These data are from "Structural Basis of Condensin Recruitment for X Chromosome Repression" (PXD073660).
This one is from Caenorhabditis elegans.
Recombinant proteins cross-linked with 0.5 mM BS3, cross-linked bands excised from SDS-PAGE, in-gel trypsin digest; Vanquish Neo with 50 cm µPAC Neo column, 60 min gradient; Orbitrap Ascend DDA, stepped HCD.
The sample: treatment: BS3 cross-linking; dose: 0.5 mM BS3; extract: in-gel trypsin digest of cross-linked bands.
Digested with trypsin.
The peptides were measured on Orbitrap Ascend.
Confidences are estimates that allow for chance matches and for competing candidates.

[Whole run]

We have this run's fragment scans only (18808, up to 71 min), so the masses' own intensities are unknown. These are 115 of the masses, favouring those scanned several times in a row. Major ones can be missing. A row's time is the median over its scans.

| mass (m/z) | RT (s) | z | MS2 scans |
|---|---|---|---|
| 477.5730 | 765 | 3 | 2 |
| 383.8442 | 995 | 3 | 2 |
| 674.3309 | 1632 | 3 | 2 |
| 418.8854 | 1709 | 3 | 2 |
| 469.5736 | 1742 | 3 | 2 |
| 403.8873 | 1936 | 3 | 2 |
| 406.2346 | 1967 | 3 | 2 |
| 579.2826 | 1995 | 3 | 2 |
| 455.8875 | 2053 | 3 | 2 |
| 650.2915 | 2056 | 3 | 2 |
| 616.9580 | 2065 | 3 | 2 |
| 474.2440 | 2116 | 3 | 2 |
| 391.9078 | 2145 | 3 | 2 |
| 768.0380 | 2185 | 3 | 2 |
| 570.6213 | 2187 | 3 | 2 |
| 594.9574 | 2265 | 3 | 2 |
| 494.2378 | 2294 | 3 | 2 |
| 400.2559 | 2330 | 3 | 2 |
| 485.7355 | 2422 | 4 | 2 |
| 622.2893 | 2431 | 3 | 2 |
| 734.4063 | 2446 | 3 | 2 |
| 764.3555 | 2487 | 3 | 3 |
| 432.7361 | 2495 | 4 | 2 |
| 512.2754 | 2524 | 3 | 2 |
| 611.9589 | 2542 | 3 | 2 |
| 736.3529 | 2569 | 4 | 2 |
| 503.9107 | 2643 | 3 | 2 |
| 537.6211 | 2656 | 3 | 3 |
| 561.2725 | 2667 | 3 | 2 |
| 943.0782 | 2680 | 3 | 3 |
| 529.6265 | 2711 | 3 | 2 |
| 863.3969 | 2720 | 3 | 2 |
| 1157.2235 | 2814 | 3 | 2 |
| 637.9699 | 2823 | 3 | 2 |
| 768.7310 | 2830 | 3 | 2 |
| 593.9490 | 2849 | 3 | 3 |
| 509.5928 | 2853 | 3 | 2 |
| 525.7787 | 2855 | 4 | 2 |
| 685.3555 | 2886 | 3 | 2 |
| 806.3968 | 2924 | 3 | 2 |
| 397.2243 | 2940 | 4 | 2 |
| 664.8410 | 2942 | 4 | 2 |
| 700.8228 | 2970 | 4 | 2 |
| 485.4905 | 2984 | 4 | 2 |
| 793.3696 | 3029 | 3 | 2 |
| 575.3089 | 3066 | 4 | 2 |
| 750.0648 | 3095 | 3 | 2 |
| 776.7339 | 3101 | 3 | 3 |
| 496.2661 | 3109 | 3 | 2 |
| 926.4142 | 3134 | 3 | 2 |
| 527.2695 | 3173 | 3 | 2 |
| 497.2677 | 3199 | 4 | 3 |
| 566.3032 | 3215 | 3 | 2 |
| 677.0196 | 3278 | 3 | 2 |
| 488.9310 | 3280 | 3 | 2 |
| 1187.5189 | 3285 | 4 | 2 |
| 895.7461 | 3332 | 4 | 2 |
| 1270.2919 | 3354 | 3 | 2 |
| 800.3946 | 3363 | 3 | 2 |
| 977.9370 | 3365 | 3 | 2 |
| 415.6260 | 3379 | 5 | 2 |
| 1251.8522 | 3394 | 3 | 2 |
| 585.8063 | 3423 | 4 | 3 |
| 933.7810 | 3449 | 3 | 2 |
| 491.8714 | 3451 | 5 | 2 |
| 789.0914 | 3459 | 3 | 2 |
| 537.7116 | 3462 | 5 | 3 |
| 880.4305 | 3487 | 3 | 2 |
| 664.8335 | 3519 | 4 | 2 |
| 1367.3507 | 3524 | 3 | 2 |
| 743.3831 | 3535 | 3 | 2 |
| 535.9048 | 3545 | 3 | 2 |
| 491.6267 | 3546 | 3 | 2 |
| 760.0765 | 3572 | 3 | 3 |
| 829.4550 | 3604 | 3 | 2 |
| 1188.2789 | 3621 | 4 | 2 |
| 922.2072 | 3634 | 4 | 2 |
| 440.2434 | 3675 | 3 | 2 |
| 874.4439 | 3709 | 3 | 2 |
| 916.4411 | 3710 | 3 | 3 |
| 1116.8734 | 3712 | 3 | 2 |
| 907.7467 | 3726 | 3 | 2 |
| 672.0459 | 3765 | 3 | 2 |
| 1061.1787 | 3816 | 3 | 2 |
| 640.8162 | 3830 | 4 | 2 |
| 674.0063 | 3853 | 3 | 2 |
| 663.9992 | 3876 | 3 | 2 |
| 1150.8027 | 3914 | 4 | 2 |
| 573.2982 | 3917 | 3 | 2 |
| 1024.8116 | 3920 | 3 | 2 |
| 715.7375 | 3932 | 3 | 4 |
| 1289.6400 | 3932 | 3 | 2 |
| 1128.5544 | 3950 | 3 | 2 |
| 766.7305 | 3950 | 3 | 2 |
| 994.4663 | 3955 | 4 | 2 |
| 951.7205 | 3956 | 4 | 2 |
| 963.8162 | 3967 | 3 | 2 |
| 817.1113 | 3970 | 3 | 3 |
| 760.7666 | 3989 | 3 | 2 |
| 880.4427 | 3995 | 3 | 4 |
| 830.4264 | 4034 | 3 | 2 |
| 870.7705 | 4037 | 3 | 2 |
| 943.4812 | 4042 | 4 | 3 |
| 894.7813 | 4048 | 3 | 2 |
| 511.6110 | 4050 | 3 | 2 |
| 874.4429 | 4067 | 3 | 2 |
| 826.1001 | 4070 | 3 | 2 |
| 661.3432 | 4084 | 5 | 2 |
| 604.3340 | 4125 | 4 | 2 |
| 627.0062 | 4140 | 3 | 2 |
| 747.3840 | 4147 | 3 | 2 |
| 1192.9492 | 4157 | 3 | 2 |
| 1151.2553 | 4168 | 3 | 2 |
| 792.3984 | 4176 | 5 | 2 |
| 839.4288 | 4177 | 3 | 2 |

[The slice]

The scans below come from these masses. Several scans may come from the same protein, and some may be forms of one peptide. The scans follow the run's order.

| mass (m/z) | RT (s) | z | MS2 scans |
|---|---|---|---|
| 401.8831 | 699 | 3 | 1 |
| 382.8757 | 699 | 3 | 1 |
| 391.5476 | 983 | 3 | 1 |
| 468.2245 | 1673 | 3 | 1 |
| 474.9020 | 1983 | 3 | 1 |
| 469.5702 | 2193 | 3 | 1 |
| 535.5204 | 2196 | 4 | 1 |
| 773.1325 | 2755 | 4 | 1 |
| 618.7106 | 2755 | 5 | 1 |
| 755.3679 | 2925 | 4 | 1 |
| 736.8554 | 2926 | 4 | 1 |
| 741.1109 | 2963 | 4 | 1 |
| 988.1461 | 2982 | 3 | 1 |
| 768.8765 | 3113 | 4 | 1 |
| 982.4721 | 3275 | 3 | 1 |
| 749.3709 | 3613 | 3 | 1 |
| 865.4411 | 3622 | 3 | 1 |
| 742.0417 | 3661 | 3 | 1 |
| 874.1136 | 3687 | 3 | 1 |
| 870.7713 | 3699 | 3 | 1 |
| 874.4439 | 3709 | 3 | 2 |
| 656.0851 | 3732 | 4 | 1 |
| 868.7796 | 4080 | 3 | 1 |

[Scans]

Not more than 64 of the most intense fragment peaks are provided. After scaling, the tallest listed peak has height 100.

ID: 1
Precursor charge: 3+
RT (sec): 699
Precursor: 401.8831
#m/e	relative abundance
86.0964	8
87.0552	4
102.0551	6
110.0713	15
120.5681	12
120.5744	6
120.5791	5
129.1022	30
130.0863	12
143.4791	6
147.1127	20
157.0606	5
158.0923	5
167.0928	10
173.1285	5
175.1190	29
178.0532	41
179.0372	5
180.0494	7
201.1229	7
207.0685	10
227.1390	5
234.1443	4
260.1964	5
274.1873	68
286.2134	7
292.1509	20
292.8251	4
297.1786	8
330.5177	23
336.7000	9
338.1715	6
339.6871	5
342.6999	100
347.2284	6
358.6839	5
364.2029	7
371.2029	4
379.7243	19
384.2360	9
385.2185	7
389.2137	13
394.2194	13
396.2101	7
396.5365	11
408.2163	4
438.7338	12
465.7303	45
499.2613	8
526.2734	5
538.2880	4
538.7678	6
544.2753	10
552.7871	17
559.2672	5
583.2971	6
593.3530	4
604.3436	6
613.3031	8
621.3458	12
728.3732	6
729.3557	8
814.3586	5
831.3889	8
Candidates, best first: {"VDRLHH[Carbamidomethyl]DVR": "70%"}
Source protein: Condensin complex subunit dpy-26 (dpy-26, G5EGE9), if the peptide is right
Annotation:
175.1190 → y1
274.1873 → y2
389.2137 → y3
583.2971 → y4
292.1509 → y4++
330.5177 → y7+++
552.7871 → y8++
371.2029 → b3
621.3458 → b5
408.2163 → b6++
465.7303 → b7++
158.0923 → y1-NH3
544.2753 → y8-NH3++
593.3530 → a5
396.2101 → precursor-NH3+++
385.2185 → int(DRL)
86.0964 → immonium L/I
110.0713 → immonium H

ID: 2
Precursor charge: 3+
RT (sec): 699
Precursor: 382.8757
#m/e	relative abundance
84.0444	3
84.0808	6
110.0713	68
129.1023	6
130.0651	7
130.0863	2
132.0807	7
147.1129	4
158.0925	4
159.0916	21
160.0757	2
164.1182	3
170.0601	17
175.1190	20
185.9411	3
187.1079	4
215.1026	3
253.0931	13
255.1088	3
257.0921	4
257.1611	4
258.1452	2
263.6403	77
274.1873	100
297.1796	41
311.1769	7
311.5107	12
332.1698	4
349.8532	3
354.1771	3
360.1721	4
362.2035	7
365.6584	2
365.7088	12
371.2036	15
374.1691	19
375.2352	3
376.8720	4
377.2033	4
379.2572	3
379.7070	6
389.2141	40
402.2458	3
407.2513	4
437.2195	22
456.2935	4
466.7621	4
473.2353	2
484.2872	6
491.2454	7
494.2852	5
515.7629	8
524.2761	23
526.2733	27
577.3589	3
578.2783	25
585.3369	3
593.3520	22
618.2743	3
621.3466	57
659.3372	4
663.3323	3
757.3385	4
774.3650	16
Candidates, best first: {"VDRLHHDVR": "99%"}
Source protein: Condensin complex subunit dpy-26 (dpy-26, G5EGE9)
Annotation:
175.1190 → y1
274.1873 → y2
389.2141 → y3
526.2733 → y4
263.6403 → y4++
663.3323 → y5
332.1698 → y5++
466.7621 → y7++
311.5107 → y7+++
524.2761 → y8++
349.8532 → y8+++
215.1026 → b2
371.2036 → b3
484.2872 → b4
621.3466 → b5
311.1769 → b5++
379.7070 → b6++
437.2195 → b7++
158.0925 → y1-NH3
257.1611 → y2-NH3
515.7629 → y8-NH3++
354.1771 → b3-NH3
187.1079 → a2
456.2935 → a4
593.3520 → a5
376.8720 → precursor-H2O+++
377.2033 → precursor-NH3+++
253.0931 → int(HD)
407.2513 → int(RLH)
110.0713 → immonium H

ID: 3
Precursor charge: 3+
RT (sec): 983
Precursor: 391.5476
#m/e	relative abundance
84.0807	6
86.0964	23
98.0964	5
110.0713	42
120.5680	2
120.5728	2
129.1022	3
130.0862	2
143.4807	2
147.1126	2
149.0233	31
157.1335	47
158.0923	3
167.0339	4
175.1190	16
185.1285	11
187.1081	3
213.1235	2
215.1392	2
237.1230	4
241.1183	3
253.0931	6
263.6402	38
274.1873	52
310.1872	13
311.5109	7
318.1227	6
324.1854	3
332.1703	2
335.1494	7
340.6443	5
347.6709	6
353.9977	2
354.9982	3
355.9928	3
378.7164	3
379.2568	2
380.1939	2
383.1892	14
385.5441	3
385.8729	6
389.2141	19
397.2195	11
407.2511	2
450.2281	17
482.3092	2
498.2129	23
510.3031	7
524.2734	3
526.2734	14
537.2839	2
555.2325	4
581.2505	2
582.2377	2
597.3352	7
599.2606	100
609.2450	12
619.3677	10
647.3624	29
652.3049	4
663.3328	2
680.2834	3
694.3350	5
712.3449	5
Compared with scan 2, the neutral mass is about 26.02 Da heavier. The peaks in common include that scan's y2, y3, y4, y4++, y5, y5++, y7+++ and y8++. Shifted by that mass, divided by the ion's charge: that scan's b2 to 241.1183, b3 to 397.2195, b4 to 510.3031, b5 to 647.3624, b5++ to 324.1854.
Candidates, best first: {"[Delta:H(2)C(2)]-VDRLHHDVR": "85%"}
Source protein: Condensin complex subunit dpy-26 (dpy-26, G5EGE9)
Annotation:
175.1190 → y1
274.1873 → y2
389.2141 → y3
526.2734 → y4
263.6402 → y4++
663.3328 → y5
332.1703 → y5++
311.5109 → y7+++
524.2734 → y8++
241.1183 → b2
397.2195 → b3
510.3031 → b4
647.3624 → b5
324.1854 → b5++
450.2281 → b7++
158.0923 → y1-NH3
380.1939 → b3-NH3
98.0964 → a1
213.1235 → a2
482.3092 → a4
619.3677 → a5
385.5441 → precursor-H2O+++
385.8729 → precursor-NH3+++
253.0931 → int(HD)
407.2511 → int(RLH)
86.0964 → immonium L/I
110.0713 → immonium H

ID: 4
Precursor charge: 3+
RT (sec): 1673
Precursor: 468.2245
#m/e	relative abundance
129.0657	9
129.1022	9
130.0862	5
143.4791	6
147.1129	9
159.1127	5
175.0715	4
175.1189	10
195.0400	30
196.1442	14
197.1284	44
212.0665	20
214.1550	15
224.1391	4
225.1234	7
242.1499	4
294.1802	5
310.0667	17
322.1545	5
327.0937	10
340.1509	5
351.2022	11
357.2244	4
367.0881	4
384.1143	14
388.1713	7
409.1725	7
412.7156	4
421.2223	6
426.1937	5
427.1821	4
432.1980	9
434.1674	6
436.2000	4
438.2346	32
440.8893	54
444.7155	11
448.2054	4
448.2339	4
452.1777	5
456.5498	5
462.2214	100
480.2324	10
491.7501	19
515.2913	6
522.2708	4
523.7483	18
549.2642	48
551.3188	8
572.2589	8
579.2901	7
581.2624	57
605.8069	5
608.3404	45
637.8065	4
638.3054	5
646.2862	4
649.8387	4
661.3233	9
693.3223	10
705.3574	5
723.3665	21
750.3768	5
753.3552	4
Candidates, best first: none found

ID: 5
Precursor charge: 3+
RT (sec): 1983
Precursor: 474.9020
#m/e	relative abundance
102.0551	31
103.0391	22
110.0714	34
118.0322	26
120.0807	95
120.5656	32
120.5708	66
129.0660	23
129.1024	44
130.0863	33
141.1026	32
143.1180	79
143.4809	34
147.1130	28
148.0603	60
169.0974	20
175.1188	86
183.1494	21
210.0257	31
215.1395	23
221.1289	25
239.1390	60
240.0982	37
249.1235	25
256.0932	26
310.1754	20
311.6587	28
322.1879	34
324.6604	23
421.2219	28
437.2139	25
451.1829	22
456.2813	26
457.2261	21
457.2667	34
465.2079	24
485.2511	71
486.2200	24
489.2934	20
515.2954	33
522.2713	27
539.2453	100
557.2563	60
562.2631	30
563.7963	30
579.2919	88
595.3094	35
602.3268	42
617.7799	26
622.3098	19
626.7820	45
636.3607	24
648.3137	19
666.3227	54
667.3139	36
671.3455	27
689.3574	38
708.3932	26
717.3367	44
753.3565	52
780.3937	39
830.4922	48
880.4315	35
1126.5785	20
Candidates, best first: {"[Acetyl]-QIDSALSSGTVM[Oxidation]R": "80%"}
Source protein: Condensin complex subunit dpy-26 (dpy-26, G5EGE9), if the peptide is right
Annotation:
175.1188 → y1
421.2219 → y3
522.2713 → y4
579.2919 → y5
666.3227 → y6
753.3565 → y7
486.2200 → b4
557.2563 → b5
515.2954 → y5-CH4SO
562.2631 → y5-NH3
602.3268 → y6-CH4SO
648.3137 → y6-H2O
324.6604 → y6-H2O++
689.3574 → y7-CH4SO
539.2453 → b5-H2O

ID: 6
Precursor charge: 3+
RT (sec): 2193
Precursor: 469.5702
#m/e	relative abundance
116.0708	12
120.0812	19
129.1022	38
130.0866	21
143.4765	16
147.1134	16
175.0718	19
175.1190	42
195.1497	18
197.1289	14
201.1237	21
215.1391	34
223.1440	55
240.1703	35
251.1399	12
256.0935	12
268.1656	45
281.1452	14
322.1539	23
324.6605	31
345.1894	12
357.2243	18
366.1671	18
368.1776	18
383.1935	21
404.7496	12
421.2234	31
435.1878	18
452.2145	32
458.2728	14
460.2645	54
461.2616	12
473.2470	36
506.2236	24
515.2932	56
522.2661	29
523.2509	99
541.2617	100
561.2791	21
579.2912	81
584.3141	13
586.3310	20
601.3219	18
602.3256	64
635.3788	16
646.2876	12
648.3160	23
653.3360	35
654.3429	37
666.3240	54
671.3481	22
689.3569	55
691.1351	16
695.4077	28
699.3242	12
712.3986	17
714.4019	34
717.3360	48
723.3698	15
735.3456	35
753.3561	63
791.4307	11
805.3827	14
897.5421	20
Candidates, best first: {"[Delta:H(2)C(2)]-QIDSALSSGTVM[Oxidation]R": "90%"}
Source protein: Condensin complex subunit dpy-26 (dpy-26, G5EGE9)
Annotation:
175.1190 → y1
322.1539 → y2
421.2234 → y3
522.2661 → y4
579.2912 → y5
666.3240 → y6
753.3561 → y7
268.1656 → b2
383.1935 → b3
541.2617 → b5
654.3429 → b6
357.2243 → y3-CH4SO
458.2728 → y4-CH4SO
515.2932 → y5-CH4SO
561.2791 → y5-H2O
281.1452 → y5-H2O++
602.3256 → y6-CH4SO
648.3160 → y6-H2O
324.6605 → y6-H2O++
689.3569 → y7-CH4SO
735.3456 → y7-H2O
368.1776 → y7-H2O++
251.1399 → b2-NH3
366.1671 → b3-NH3
452.2145 → b4-H2O
523.2509 → b5-H2O
723.3698 → b7-H2O
240.1703 → a2
175.0718 → int(SS)
201.1237 → int(LS)

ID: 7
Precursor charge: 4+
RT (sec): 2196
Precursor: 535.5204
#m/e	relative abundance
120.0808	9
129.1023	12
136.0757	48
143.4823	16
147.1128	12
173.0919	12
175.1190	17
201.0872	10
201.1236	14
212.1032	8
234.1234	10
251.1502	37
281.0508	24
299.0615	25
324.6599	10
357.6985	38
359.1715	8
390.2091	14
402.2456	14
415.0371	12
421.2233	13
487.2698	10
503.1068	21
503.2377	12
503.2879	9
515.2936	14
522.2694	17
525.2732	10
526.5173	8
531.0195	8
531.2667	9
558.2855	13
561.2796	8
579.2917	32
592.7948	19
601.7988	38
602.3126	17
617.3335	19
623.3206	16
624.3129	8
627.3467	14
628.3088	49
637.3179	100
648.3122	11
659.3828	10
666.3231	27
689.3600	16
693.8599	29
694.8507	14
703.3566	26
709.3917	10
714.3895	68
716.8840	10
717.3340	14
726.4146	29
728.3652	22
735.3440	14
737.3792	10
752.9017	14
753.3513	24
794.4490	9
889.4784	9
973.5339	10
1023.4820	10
Relative to scan 6, this peptide measures about 732.36 Da heavier. Recurring here: scan 6's y1, y3, y4, y5, y6 and y7.
Candidates, best first: {"LHHDVRQ[Deamidated]IDSALSSGTVM[Oxidation]R": "85%", "LHHDVR[Deamidated]QIDSALSSGTVM[Oxidation]R": "5%"}
The fragments leave the site open.
Source protein: Condensin complex subunit dpy-26 (dpy-26, G5EGE9)
Annotation, assuming the first:
175.1190 → y1
421.2233 → y3
522.2694 → y4
579.2917 → y5
666.3231 → y6
753.3513 → y7
251.1502 → b2
503.2377 → b4
558.2855 → b9++
601.7988 → b10++
637.3179 → b11++
693.8599 → b12++
737.3792 → b13++
515.2936 → y5-CH4SO
561.2796 → y5-H2O
648.3122 → y6-H2O
324.6599 → y6-H2O++
689.3600 → y7-CH4SO
735.3440 → y7-H2O
592.7948 → b10-H2O++
628.3088 → b11-H2O++
728.3652 → b13-H2O++
531.0195 → precursor-H2O++++
531.2667 → precursor-NH3++++
201.1236 → int(LS)

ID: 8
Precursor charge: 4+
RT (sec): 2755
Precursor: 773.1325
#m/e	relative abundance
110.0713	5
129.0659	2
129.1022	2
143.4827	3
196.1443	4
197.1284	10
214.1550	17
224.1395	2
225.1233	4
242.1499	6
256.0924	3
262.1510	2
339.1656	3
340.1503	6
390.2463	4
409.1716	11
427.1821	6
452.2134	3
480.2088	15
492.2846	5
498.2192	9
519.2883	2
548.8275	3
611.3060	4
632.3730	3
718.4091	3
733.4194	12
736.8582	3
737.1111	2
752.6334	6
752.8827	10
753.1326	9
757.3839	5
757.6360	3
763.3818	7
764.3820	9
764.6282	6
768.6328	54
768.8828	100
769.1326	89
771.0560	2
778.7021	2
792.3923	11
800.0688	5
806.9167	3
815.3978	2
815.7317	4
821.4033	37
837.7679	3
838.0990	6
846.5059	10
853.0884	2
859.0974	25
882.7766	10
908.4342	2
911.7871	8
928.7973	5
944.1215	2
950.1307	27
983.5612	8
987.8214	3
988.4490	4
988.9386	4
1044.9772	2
Candidates, best first: {"QIDSALSSGTVM[Oxidation]RDSNGEEIHLTLESRK": "99%"}
Source protein: Condensin complex subunit dpy-26 (dpy-26, G5EGE9)
Annotation:
390.2463 → y3
519.2883 → y4
632.3730 → y5
733.4194 → y6
846.5059 → y7
983.5612 → y8
492.2846 → y8++
548.8275 → y9++
806.9167 → y14++
763.3818 → y20+++
792.3923 → y21+++
821.4033 → y22+++
859.0974 → y23+++
882.7766 → y24+++
911.7871 → y25+++
950.1307 → y26+++
987.8214 → y27+++
242.1499 → b2
129.1022 → y1-H2O
224.1395 → b2-H2O
225.1233 → b2-NH3
339.1656 → b3-H2O
340.1503 → b3-NH3
427.1821 → b4-NH3
498.2192 → b5-NH3
611.3060 → b6-NH3
1044.9772 → b20-H2O++
214.1550 → a2
768.6328 → precursor-H2O++++
768.8828 → precursor-NH3++++
110.0713 → immonium H
769.1326 → precursor-NH3++++ M+1

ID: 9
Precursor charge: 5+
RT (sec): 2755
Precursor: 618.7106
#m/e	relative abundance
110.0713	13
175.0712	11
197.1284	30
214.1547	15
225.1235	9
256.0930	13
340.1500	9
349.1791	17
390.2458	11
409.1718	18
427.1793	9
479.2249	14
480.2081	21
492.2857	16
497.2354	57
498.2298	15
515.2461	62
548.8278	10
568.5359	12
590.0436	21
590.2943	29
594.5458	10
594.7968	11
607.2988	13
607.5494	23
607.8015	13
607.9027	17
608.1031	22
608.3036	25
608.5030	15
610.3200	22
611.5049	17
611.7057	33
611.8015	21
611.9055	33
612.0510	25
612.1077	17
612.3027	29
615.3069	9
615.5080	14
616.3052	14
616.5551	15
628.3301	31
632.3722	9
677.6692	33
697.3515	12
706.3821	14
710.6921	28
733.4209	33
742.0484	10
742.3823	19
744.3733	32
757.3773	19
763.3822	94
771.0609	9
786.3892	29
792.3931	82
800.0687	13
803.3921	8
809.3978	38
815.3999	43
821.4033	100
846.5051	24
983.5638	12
Same neutral mass as scan 8, at another charge and at about the same time. Recurring here: scan 8's y6, y7, y8, y8++, y9++, y20+++, y21+++ and y22+++.
Candidates, best first: {"QIDSALSSGTVM[Oxidation]RDSNGEEIHLTLESRK": "99%"}
Source protein: Condensin complex subunit dpy-26 (dpy-26, G5EGE9)
Annotation:
390.2458 → y3
632.3722 → y5
733.4209 → y6
846.5051 → y7
983.5638 → y8
492.2857 → y8++
548.8278 → y9++
706.3821 → y12++
677.6692 → y17+++
710.6921 → y18+++
744.3733 → y19+++
763.3822 → y20+++
792.3931 → y21+++
821.4033 → y22+++
515.2461 → b5
628.3301 → b6
225.1235 → b2-NH3
340.1500 → b3-NH3
427.1793 → b4-NH3
497.2354 → b5-H2O
610.3200 → b6-H2O
697.3515 → b7-H2O
214.1547 → a2
615.3069 → precursor-NH3^5
175.0712 → int(SS)
110.0713 → immonium H
615.5080 → precursor-NH3^5 M+1

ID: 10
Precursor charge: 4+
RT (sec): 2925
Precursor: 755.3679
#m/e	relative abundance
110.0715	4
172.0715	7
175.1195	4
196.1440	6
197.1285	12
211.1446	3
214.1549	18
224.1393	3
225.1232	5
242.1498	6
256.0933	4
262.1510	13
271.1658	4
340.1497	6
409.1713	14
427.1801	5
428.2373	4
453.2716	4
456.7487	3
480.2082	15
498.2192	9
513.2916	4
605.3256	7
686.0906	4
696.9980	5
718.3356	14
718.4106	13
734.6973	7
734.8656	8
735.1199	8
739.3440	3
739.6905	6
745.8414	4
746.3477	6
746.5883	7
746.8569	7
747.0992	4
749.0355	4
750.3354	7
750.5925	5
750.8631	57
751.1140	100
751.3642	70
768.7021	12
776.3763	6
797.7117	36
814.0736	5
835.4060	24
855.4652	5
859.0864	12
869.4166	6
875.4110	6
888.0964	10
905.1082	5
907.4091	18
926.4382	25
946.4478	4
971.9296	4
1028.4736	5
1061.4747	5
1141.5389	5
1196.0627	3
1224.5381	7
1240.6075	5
Candidates, best first: {"QIDSALSSGTVM[Oxidation]RDSNGE[Carbamidomethyl]EIHLTLESR": "20%", "QIDSALSSGTVM[Oxidation]RDSNGEE[Carbamidomethyl]IHLTLESR": "20%", "QIDSALSSGTVM[Oxidation]RD[Carbamidomethyl]SNGEEIHLTLESR": "15%", "QIDSALSSGTVM[Oxidation]RDSNGEEIH[Carbamidomethyl]LTLESR": "10%"}
The fragments leave the site open.
Source protein: Condensin complex subunit dpy-26 (dpy-26, G5EGE9), if the peptide is right
Annotation, assuming the first:
175.1195 → y1
262.1510 → y2
605.3256 → y5
718.4106 → y6
855.4652 → y7
428.2373 → y7++
739.6905 → y19+++
768.7021 → y20+++
1196.0627 → y21++
797.7117 → y21+++
835.4060 → y22+++
859.0864 → y23+++
888.0964 → y24+++
926.4382 → y25+++
242.1498 → b2
739.3440 → b14++
224.1393 → b2-H2O
225.1232 → b2-NH3
340.1497 → b3-NH3
427.1801 → b4-NH3
498.2192 → b5-NH3
214.1549 → a2
750.8631 → precursor-H2O++++
751.1140 → precursor-NH3++++
172.0715 → int(NG)
110.0715 → immonium H
751.3642 → precursor-NH3++++ M+1

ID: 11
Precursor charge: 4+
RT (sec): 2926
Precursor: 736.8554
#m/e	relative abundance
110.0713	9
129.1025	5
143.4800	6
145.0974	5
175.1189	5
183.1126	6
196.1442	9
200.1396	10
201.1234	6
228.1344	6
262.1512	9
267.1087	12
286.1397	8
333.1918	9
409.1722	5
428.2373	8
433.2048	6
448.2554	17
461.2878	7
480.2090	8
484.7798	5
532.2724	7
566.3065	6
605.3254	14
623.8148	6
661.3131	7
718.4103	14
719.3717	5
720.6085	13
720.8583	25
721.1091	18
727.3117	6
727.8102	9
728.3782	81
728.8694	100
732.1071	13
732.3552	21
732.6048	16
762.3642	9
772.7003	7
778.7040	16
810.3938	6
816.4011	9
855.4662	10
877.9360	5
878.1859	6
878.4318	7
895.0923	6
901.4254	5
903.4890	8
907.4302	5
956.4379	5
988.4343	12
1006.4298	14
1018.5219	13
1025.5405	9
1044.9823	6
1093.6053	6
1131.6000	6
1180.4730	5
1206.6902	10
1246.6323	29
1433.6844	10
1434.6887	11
Candidates, best first: {"[Gln->pyro-Glu]-QIDSALSSGTVM[Oxidation]RDSNGEEIHLTLESR": "90%"}
Source protein: Condensin complex subunit dpy-26 (dpy-26, G5EGE9)
Annotation:
175.1189 → y1
262.1512 → y2
605.3254 → y5
718.4103 → y6
855.4662 → y7
428.2373 → y7++
484.7798 → y8++
878.4318 → y15++
778.7040 → y21+++
816.4011 → y22+++
907.4302 → y25+++
895.0923 → b25+++
409.1722 → b4-H2O
480.2090 → b5-H2O
720.8583 → precursor-CH4SO++++
732.3552 → precursor-H2O++++
732.6048 → precursor-NH3++++
110.0713 → immonium H
721.1091 → precursor-CH4SO++++ M+1

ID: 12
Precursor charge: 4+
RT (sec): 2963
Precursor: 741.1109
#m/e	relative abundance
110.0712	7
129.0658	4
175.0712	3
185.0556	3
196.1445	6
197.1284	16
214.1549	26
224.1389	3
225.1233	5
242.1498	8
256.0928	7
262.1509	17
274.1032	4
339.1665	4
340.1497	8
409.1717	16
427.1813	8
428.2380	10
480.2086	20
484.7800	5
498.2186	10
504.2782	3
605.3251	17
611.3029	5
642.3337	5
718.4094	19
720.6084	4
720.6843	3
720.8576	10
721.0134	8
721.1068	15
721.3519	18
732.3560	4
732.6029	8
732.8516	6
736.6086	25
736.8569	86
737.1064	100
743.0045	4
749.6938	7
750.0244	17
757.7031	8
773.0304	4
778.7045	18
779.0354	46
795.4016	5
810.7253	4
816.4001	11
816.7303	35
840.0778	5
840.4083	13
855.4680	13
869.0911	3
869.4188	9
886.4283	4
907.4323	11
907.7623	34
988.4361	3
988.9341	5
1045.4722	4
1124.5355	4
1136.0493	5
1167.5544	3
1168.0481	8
Relative to scan 11, this peptide measures about 17.02 Da heavier. Recurring here: scan 11's y5, y6, y7, y7++, y8++, y21+++, y22+++ and y25+++.
Candidates, best first: {"QIDSALSSGTVM[Oxidation]RDSNGEEIHLTLESR": "99%"}
Source protein: Condensin complex subunit dpy-26 (dpy-26, G5EGE9)
Annotation:
262.1509 → y2
504.2782 → y4
605.3251 → y5
718.4094 → y6
855.4680 → y7
428.2380 → y7++
484.7800 → y8++
642.3337 → y11++
720.6843 → y19+++
749.6938 → y20+++
1167.5544 → y21++
778.7045 → y21+++
816.4001 → y22+++
840.0778 → y23+++
869.0911 → y24+++
907.4323 → y25+++
242.1498 → b2
224.1389 → b2-H2O
225.1233 → b2-NH3
339.1665 → b3-H2O
340.1497 → b3-NH3
427.1813 → b4-NH3
498.2186 → b5-NH3
611.3029 → b6-NH3
988.4361 → b19-H2O++
988.9341 → b19-NH3++
1045.4722 → b20-NH3++
214.1549 → a2
736.6086 → precursor-H2O++++
736.8569 → precursor-NH3++++
175.0712 → int(SS)
256.0928 → int(DSA-H2O)
274.1032 → int(DSA)
110.0712 → immonium H
737.1064 → precursor-NH3++++ M+1
779.0354 → y21+++ M+1
840.4083 → y23+++ M+1

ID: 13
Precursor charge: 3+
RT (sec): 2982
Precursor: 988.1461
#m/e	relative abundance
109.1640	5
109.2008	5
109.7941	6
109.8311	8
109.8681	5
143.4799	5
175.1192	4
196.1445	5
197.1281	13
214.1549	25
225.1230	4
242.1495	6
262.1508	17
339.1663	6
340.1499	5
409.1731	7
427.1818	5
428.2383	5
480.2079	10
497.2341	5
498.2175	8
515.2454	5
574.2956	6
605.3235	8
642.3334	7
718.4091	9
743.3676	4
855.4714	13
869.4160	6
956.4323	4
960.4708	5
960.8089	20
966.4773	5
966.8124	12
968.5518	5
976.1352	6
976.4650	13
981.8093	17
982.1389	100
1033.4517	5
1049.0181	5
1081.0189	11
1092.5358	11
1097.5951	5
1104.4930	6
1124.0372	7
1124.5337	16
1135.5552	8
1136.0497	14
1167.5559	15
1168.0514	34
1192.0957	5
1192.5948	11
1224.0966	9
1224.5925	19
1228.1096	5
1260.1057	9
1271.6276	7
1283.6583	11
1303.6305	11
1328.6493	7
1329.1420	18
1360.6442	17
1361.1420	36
Against scan 12, this peptide measures about 1.00 Da heavier. The peaks in common include scan 12's b2, y2, y5, y6, y7, y7++ and y11++. Shifted by that mass, divided by the ion's charge: scan 12's y21++ to 1168.0514, y24+++ to 869.4160.
Candidates, best first: {"QIDSALSSGTVM[Oxidation]RDSN[Deamidated]GEEIHLTLESR": "85%"}
Source protein: Condensin complex subunit dpy-26 (dpy-26, G5EGE9)
Annotation:
175.1192 → y1
262.1508 → y2
605.3235 → y5
718.4091 → y6
855.4714 → y7
428.2383 → y7++
968.5518 → y8
1097.5951 → y9
1283.6583 → y11
642.3334 → y11++
743.3676 → y13++
1081.0189 → y19++
1124.5337 → y20++
1168.0514 → y21++
1224.5925 → y22++
1260.1057 → y23++
1303.6305 → y24++
869.4160 → y24+++
1361.1420 → y25++
242.1495 → b2
515.2454 → b5
960.4708 → b10
1049.0181 → y19-CH4SO++
1092.5358 → y20-CH4SO++
1136.0497 → y21-CH4SO++
1192.5948 → y22-CH4SO++
1228.1096 → y23-CH4SO++
1271.6276 → y24-CH4SO++
1329.1420 → y25-CH4SO++
225.1230 → b2-NH3
339.1663 → b3-H2O
340.1499 → b3-NH3
427.1818 → b4-NH3
497.2341 → b5-H2O
498.2175 → b5-NH3
214.1549 → a2
966.8124 → precursor-CH4SO+++
982.1389 → precursor-H2O+++

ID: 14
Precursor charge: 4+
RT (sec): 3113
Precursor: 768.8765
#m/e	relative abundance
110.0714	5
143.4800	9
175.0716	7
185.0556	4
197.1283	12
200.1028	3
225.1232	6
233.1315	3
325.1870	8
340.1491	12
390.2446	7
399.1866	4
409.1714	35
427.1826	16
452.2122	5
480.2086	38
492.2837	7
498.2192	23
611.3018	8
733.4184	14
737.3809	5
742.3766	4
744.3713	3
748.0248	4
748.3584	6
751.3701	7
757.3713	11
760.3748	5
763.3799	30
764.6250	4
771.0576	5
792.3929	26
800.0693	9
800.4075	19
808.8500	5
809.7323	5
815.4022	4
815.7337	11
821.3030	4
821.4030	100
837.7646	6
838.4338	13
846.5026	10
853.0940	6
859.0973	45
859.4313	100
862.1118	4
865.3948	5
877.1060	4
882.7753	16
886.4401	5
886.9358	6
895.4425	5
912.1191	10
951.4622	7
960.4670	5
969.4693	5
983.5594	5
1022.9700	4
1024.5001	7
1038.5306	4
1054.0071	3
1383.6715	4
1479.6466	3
Relative to scan 8, this peptide measures about 17.02 Da lighter. The peaks in common include scan 8's y7, y8, y8++, y20+++, y21+++, y22+++, y23+++ and y24+++. Moved by the same mass: scan 8's b2 to 225.1232.
Candidates, best first: {"[Gln->pyro-Glu]-QIDSALSSGTVM[Oxidation]RDSNGEEIHLTLESRK": "90%"}
Source protein: Condensin complex subunit dpy-26 (dpy-26, G5EGE9)
Annotation:
390.2446 → y3
733.4184 → y6
846.5026 → y7
983.5594 → y8
492.2837 → y8++
744.3713 → y19+++
763.3799 → y20+++
792.3929 → y21+++
821.4030 → y22+++
859.0973 → y23+++
882.7753 → y24+++
225.1232 → b2
340.1491 → b3
427.1826 → b4
498.2192 → b5
611.3018 → b6
409.1714 → b4-H2O
480.2086 → b5-H2O
1024.5001 → b11-H2O
197.1283 → a2
399.1866 → a4
764.6250 → precursor-NH3++++
175.0716 → int(SS)
110.0714 → immonium H
859.4313 → y23+++ M+1

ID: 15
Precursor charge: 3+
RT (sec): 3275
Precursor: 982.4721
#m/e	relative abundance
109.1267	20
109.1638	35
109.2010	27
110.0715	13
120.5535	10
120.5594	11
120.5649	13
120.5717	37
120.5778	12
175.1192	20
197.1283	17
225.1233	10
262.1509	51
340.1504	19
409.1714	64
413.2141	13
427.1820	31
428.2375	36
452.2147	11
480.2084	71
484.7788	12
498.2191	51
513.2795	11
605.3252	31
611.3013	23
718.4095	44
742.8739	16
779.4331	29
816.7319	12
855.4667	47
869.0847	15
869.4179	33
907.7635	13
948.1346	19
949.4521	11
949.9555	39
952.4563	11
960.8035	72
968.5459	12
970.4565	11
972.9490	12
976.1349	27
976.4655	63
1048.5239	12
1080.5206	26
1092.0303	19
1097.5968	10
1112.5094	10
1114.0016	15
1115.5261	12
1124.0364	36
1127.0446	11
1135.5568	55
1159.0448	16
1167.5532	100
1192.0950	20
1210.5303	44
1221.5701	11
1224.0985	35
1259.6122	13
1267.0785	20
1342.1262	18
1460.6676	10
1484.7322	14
Against scan 12, the neutral mass is about 16.02 Da lighter. The peaks in common include that scan's y2, y5, y6, y7, y7++ and y8++.
Candidates, best first: {"QIDSALSSGTVMRDSNGEEIHLTLESR": "90%"}
Source protein: Condensin complex subunit dpy-26 (dpy-26, G5EGE9)
Annotation:
175.1192 → y1
262.1509 → y2
605.3252 → y5
718.4095 → y6
855.4667 → y7
428.2375 → y7++
968.5459 → y8
484.7788 → y8++
1097.5968 → y9
1484.7322 → y13
742.8739 → y13++
1221.5701 → b23++
225.1233 → b2-NH3
340.1504 → b3-NH3
427.1820 → b4-NH3
498.2191 → b5-NH3
611.3013 → b6-NH3
110.0715 → immonium H

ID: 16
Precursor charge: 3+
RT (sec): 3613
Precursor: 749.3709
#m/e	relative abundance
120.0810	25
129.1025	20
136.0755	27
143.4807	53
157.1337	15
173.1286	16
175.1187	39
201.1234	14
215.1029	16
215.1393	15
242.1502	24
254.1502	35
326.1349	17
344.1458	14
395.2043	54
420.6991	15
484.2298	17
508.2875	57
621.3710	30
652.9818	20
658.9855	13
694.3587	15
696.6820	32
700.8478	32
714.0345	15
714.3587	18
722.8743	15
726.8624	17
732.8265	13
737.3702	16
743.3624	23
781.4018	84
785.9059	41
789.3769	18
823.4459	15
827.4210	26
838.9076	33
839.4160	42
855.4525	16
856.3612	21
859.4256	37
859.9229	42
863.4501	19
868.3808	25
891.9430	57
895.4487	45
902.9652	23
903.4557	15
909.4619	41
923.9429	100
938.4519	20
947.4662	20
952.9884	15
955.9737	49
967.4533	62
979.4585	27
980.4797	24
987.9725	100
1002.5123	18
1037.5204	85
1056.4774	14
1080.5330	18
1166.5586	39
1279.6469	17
Candidates, best first: no peptide assigned

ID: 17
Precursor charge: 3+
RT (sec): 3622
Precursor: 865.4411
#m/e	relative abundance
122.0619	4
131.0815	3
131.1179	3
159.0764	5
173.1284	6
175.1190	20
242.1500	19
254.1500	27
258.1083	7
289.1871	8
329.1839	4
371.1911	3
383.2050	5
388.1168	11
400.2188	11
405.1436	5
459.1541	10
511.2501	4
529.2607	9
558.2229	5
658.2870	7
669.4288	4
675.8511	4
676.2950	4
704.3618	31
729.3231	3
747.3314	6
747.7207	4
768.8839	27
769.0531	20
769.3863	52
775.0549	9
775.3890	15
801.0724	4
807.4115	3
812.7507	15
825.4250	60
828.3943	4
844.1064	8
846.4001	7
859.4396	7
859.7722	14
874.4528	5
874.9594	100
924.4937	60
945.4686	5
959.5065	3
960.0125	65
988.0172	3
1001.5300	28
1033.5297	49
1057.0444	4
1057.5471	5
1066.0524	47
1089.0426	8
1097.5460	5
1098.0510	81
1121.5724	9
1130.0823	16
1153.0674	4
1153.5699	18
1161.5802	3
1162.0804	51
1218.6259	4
Candidates, best first: {"ASIQEM[Oxidation]AVVLEGAQC[Carbamidomethyl]IIGYRVDR": "99%"}
Source protein: Condensin complex subunit dpy-26 (dpy-26, G5EGE9)
Annotation:
175.1190 → y1
383.2050 → y6++
675.8511 → y11++
704.3618 → y12++
768.8839 → y13++
825.4250 → y14++
874.9594 → y15++
924.4937 → y16++
960.0125 → y17++
1033.5297 → y18++
1098.0510 → y19++
1162.0804 → y20++
775.0549 → y20+++
1218.6259 → y21++
812.7507 → y21+++
159.0764 → b2
400.2188 → b4
529.2607 → b5
676.2950 → b6
747.3314 → b7
846.4001 → b8
945.4686 → b9
1001.5300 → y18-CH4SO++
1066.0524 → y19-CH4SO++
1089.0426 → y19-H2O++
1130.0823 → y20-CH4SO++
1153.5699 → y20-NH3++
254.1500 → b3-H2O
511.2501 → b5-H2O
658.2870 → b6-H2O
729.3231 → b7-H2O
828.3943 → b8-H2O
131.0815 → a2
844.1064 → precursor-CH4SO+++
859.4396 → precursor-H2O+++
859.7722 → precursor-NH3+++
242.1500 → int(IQ)
258.1083 → int(QE)
329.1839 → int(SIQ)
371.1911 → int(IQE)
405.1436 → int(QEM[Oxidation])
775.3890 → y20+++ M+1

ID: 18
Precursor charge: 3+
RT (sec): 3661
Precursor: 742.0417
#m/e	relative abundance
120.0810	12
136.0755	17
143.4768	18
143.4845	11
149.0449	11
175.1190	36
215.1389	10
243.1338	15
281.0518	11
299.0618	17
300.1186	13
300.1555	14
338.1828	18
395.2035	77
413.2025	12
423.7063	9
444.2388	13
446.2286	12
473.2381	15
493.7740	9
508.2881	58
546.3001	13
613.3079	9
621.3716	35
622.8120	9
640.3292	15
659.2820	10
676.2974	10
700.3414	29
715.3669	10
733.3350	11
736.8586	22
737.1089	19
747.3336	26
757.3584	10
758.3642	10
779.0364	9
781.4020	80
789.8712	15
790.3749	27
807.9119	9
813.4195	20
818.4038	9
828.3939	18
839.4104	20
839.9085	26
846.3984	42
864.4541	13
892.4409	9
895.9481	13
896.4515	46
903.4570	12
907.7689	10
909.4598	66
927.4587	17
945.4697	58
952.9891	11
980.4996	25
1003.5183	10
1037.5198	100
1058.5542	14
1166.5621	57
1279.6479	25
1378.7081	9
Against scan 17, the neutral mass is about 370.20 Da lighter. The peaks in common include scan 17's b6, b7, b8, b9 and y1. Shifted by that mass, divided by the ion's charge: scan 17's y14++ to 640.3292 (y11++ here).
Candidates, best first: {"ASIQEM[Oxidation]AVVLEGAQC[Carbamidomethyl]IIGYR": "99%"}
Source protein: Condensin complex subunit dpy-26 (dpy-26, G5EGE9)
Annotation:
175.1190 → y1
338.1828 → y2
395.2035 → y3
508.2881 → y4
621.3716 → y5
781.4020 → y6
909.4598 → y7
980.4996 → y8
1037.5198 → y9
1166.5621 → y10
1279.6479 → y11
640.3292 → y11++
1378.7081 → y12
676.2974 → b6
747.3336 → b7
846.3984 → b8
945.4697 → b9
1058.5542 → b10
892.4409 → y7-NH3
828.3939 → b8-H2O
927.4587 → b9-H2O
818.4038 → a8
215.1389 → int(LE-CO)
243.1338 → int(LE)
300.1555 → int(LEG)
136.0755 → immonium Y

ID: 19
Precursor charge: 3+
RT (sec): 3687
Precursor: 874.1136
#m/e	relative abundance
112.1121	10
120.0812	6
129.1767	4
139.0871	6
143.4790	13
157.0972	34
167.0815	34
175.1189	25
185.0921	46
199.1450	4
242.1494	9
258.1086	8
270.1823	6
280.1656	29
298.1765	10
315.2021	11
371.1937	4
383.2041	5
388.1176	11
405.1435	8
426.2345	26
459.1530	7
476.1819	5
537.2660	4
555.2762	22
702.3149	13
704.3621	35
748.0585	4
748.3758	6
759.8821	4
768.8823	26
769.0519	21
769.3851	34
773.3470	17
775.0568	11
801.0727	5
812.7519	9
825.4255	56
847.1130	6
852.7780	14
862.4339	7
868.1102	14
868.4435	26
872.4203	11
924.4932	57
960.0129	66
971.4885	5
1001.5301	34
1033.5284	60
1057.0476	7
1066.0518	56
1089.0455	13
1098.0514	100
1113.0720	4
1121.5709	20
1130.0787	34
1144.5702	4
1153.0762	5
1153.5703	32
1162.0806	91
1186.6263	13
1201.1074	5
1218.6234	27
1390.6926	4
Against scan 17, the neutral mass is about 26.02 Da heavier. Shared peaks include scan 17's y16++, y17++, y18++, y19++, y20++, y20+++, y21++ and y21+++. Shifted by that mass: scan 17's b2 to 185.0921, b4 to 426.2345, b5 to 555.2762, b6 to 702.3149, b7 to 773.3470.
Candidates, best first: {"[Delta:H(2)C(2)]-ASIQEM[Oxidation]AVVLEGAQC[Carbamidomethyl]IIGYRVDR": "90%"}
Source protein: Condensin complex subunit dpy-26 (dpy-26, G5EGE9)
Annotation:
175.1189 → y1
383.2041 → y6++
704.3621 → y12++
768.8823 → y13++
825.4255 → y14++
924.4932 → y16++
960.0129 → y17++
1033.5284 → y18++
1098.0514 → y19++
1162.0806 → y20++
775.0568 → y20+++
1218.6234 → y21++
812.7519 → y21+++
185.0921 → b2
298.1765 → b3
426.2345 → b4
555.2762 → b5
702.3149 → b6
773.3470 → b7
872.4203 → b8
971.4885 → b9
748.3758 → y6-NH3
1390.6926 → y12-NH3
759.8821 → y13-H2O++
1001.5301 → y18-CH4SO++
1066.0518 → y19-CH4SO++
1089.0455 → y19-H2O++
1130.0787 → y20-CH4SO++
1153.0762 → y20-H2O++
1153.5703 → y20-NH3++
1186.6263 → y21-CH4SO++
167.0815 → b2-H2O
280.1656 → b3-H2O
537.2660 → b5-H2O
157.0972 → a2
270.1823 → a3
852.7780 → precursor-CH4SO+++
868.1102 → precursor-H2O+++
868.4435 → precursor-NH3+++
199.1450 → int(VV)
242.1494 → int(IQ)
258.1086 → int(QE)
371.1937 → int(IQE)
405.1435 → int(QEM[Oxidation])
476.1819 → int(QEM[Oxidation]A)
769.3851 → y13++ M+1

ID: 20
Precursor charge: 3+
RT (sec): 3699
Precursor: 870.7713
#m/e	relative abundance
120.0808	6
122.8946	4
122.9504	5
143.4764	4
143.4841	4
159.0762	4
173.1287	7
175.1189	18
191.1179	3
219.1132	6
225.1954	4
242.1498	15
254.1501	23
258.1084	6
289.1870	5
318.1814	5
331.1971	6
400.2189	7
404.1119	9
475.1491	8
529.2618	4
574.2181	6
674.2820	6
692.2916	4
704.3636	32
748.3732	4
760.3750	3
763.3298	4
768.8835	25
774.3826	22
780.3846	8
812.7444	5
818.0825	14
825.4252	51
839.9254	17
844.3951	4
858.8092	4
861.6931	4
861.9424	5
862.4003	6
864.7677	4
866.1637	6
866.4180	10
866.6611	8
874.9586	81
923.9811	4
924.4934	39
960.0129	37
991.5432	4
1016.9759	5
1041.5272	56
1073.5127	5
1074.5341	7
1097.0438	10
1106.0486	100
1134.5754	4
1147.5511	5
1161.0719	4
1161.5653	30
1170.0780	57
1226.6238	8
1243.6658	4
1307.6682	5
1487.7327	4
Compared with scan 17, the neutral mass is about 15.99 Da heavier. Recurring here: scan 17's b5, y1, y12++, y13++, y14++, y15++, y16++ and y17++. Moved by the same mass, divided by the ion's charge: scan 17's b6 to 692.2916, b7 to 763.3298, b8 to 862.4003, y18++ to 1041.5272, y19++ to 1106.0486.
Candidates, best first: {"ASIQEM[Dioxidation]AVVLEGAQC[Carbamidomethyl]IIGYRVDR": "90%"}
Source protein: Condensin complex subunit dpy-26 (dpy-26, G5EGE9)
Annotation:
175.1189 → y1
704.3636 → y12++
768.8835 → y13++
825.4252 → y14++
874.9586 → y15++
924.4934 → y16++
960.0129 → y17++
1041.5272 → y18++
1106.0486 → y19++
1170.0780 → y20++
780.3846 → y20+++
1226.6238 → y21++
818.0825 → y21+++
159.0762 → b2
400.2189 → b4
529.2618 → b5
692.2916 → b6
763.3298 → b7
862.4003 → b8
748.3732 → y6-NH3
1134.5754 → y9-NH3
760.3750 → y13-NH3++
1097.0438 → y19-H2O++
1161.5653 → y20-NH3++
254.1501 → b3-H2O
674.2820 → b6-H2O
844.3951 → b8-H2O
864.7677 → precursor-H2O+++
242.1498 → int(IQ)
258.1084 → int(QE)

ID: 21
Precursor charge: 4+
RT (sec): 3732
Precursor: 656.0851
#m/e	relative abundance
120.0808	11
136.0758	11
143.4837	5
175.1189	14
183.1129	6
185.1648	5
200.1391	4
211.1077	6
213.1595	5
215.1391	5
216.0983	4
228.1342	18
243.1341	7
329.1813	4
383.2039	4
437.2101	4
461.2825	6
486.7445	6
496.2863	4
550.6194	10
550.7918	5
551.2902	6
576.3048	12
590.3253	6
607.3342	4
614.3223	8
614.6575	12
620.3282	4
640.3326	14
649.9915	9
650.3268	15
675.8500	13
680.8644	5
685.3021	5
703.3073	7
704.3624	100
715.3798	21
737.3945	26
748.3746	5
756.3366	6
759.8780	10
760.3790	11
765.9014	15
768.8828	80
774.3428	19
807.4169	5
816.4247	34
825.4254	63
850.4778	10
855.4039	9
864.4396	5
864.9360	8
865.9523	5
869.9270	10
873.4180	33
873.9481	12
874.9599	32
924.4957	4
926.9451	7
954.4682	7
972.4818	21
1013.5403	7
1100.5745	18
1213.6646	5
Candidates, best first: {"[Carbamyl]-ASIQEMAVVLEGAQC[Carbamidomethyl]IIGYRVDR": "30%"}
Source protein: Condensin complex subunit dpy-26 (dpy-26, G5EGE9), if the peptide is right
Annotation:
175.1189 → y1
383.2039 → y6++
496.2863 → y8++
576.3048 → y9++
640.3326 → y10++
675.8500 → y11++
704.3624 → y12++
768.8828 → y13++
825.4254 → y14++
550.6194 → y14+++
874.9599 → y15++
924.4957 → y16++
807.4169 → y21+++
703.3073 → b6
774.3428 → b7
873.4180 → b8
972.4818 → b9
748.3746 → y6-NH3
759.8780 → y13-H2O++
816.4247 → y14-H2O++
865.9523 → y15-H2O++
685.3021 → b6-H2O
756.3366 → b7-H2O
855.4039 → b8-H2O
954.4682 → b9-H2O
185.1648 → int(VL-CO)
213.1595 → int(VL)
215.1391 → int(LE-CO)
243.1341 → int(LE)
329.1813 → int(SIQ)
136.0758 → immonium Y
760.3790 → y13-H2O++ M+1

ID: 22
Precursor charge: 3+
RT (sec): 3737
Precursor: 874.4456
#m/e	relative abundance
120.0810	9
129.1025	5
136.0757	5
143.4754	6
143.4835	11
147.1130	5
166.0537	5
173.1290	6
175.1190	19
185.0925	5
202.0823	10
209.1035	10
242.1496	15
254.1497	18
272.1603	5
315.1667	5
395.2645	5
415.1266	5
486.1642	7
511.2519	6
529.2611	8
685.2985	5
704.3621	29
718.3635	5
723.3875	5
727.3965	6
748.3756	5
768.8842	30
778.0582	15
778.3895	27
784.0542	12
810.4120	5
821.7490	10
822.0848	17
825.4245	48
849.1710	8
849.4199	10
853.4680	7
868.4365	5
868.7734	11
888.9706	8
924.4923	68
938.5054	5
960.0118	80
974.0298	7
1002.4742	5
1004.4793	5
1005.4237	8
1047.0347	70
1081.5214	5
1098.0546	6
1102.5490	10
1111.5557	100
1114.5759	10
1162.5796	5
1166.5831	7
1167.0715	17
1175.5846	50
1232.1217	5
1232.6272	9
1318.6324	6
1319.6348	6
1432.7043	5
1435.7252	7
Candidates, best first: unassigned

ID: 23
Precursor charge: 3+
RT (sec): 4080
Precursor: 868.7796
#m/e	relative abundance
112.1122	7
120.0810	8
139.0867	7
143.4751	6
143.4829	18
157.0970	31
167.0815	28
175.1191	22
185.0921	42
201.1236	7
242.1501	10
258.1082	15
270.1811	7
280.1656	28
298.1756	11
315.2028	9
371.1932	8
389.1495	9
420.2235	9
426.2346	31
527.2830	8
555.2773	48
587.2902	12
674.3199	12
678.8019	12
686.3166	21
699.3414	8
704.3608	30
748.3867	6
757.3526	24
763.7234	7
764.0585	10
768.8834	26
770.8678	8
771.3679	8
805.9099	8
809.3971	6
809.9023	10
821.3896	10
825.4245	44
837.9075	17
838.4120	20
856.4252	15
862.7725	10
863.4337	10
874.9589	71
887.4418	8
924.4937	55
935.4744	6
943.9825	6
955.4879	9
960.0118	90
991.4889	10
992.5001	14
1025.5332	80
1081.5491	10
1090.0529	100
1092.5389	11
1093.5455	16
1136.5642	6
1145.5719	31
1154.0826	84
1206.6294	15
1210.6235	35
Relative to scan 19, this peptide measures about 16.00 Da lighter. Recurring here: that scan's b4, b5, y1, y12++, y13++, y14++, y16++ and y17++. Moved by the same mass, divided by the ion's charge: scan 19's b6 to 686.3166, b7 to 757.3526, b8 to 856.4252, b9 to 955.4879, y18++ to 1025.5332.
Candidates, best first: {"[Delta:H(2)C(2)]-ASIQEMAVVLEGAQC[Carbamidomethyl]IIGYRVDR": "90%"}
Source protein: Condensin complex subunit dpy-26 (dpy-26, G5EGE9)
Annotation:
175.1191 → y1
704.3608 → y12++
768.8834 → y13++
825.4245 → y14++
874.9589 → y15++
924.4937 → y16++
960.0118 → y17++
1025.5332 → y18++
1090.0529 → y19++
1154.0826 → y20++
1210.6235 → y21++
185.0921 → b2
298.1756 → b3
426.2346 → b4
555.2773 → b5
686.3166 → b6
757.3526 → b7
856.4252 → b8
955.4879 → b9
1081.5491 → y19-NH3++
1145.5719 → y20-NH3++
167.0815 → b2-H2O
280.1656 → b3-H2O
838.4120 → b8-H2O
157.0970 → a2
270.1811 → a3
527.2830 → a5
862.7725 → precursor-H2O+++
201.1236 → int(SI)
242.1501 → int(IQ)
258.1082 → int(QE)
371.1932 → int(IQE)
389.1495 → int(QEM)

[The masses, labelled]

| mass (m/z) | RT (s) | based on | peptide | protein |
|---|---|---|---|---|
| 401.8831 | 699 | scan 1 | VDRLHH[Carbamidomethyl]DVR (uncertain) | dpy-26, if the peptide is right |
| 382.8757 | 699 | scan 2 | VDRLHHDVR | dpy-26 |
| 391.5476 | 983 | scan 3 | [Delta:H(2)C(2)]-VDRLHHDVR | dpy-26 |
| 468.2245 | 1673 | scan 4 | unknown | - |
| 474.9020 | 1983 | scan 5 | [Acetyl]-QIDSALSSGTVM[Oxidation]R (uncertain) | dpy-26, if the peptide is right |
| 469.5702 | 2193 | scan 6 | [Delta:H(2)C(2)]-QIDSALSSGTVM[Oxidation]R | dpy-26 |
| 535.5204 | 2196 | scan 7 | LHHDVRQ[Deamidated]IDSALSSGTVM[Oxidation]R (site uncertain) | dpy-26 |
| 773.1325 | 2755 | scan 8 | QIDSALSSGTVM[Oxidation]RDSNGEEIHLTLESRK | dpy-26 |
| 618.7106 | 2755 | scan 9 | QIDSALSSGTVM[Oxidation]RDSNGEEIHLTLESRK | dpy-26 |
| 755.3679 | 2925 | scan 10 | QIDSALSSGTVM[Oxidation]RDSNGE[Carbamidomethyl]EIHLTLESR (only a guess) | dpy-26, if the peptide is right |
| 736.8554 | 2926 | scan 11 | [Gln->pyro-Glu]-QIDSALSSGTVM[Oxidation]RDSNGEEIHLTLESR | dpy-26 |
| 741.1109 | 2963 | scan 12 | QIDSALSSGTVM[Oxidation]RDSNGEEIHLTLESR | dpy-26 |
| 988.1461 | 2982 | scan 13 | QIDSALSSGTVM[Oxidation]RDSN[Deamidated]GEEIHLTLESR | dpy-26 |
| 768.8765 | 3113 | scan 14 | [Gln->pyro-Glu]-QIDSALSSGTVM[Oxidation]RDSNGEEIHLTLESRK | dpy-26 |
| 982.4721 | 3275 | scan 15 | QIDSALSSGTVMRDSNGEEIHLTLESR | dpy-26 |
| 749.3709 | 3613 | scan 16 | unknown | - |
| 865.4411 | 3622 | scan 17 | ASIQEM[Oxidation]AVVLEGAQC[Carbamidomethyl]IIGYRVDR | dpy-26 |
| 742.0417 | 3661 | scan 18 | ASIQEM[Oxidation]AVVLEGAQC[Carbamidomethyl]IIGYR | dpy-26 |
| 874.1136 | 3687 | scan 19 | [Delta:H(2)C(2)]-ASIQEM[Oxidation]AVVLEGAQC[Carbamidomethyl]IIGYRVDR | dpy-26 |
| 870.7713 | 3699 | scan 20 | ASIQEM[Dioxidation]AVVLEGAQC[Carbamidomethyl]IIGYRVDR | dpy-26 |
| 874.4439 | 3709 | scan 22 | unknown | - |
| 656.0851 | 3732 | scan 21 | [Carbamyl]-ASIQEMAVVLEGAQC[Carbamidomethyl]IIGYRVDR (only a guess) | dpy-26, if the peptide is right |
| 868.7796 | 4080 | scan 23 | [Delta:H(2)C(2)]-ASIQEMAVVLEGAQC[Carbamidomethyl]IIGYRVDR | dpy-26 |

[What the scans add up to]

- Scans 2, 3, 6, 7, 8, 9, 11, 12, 13, 14, 15, 17, 18, 19, 20 and 23: 7 peptides of Condensin complex subunit dpy-26 (dpy-26, G5EGE9). These scans cover residues 92-148 of its 1263 residues. Scans 1, 5, 10 and 21 may belong here too.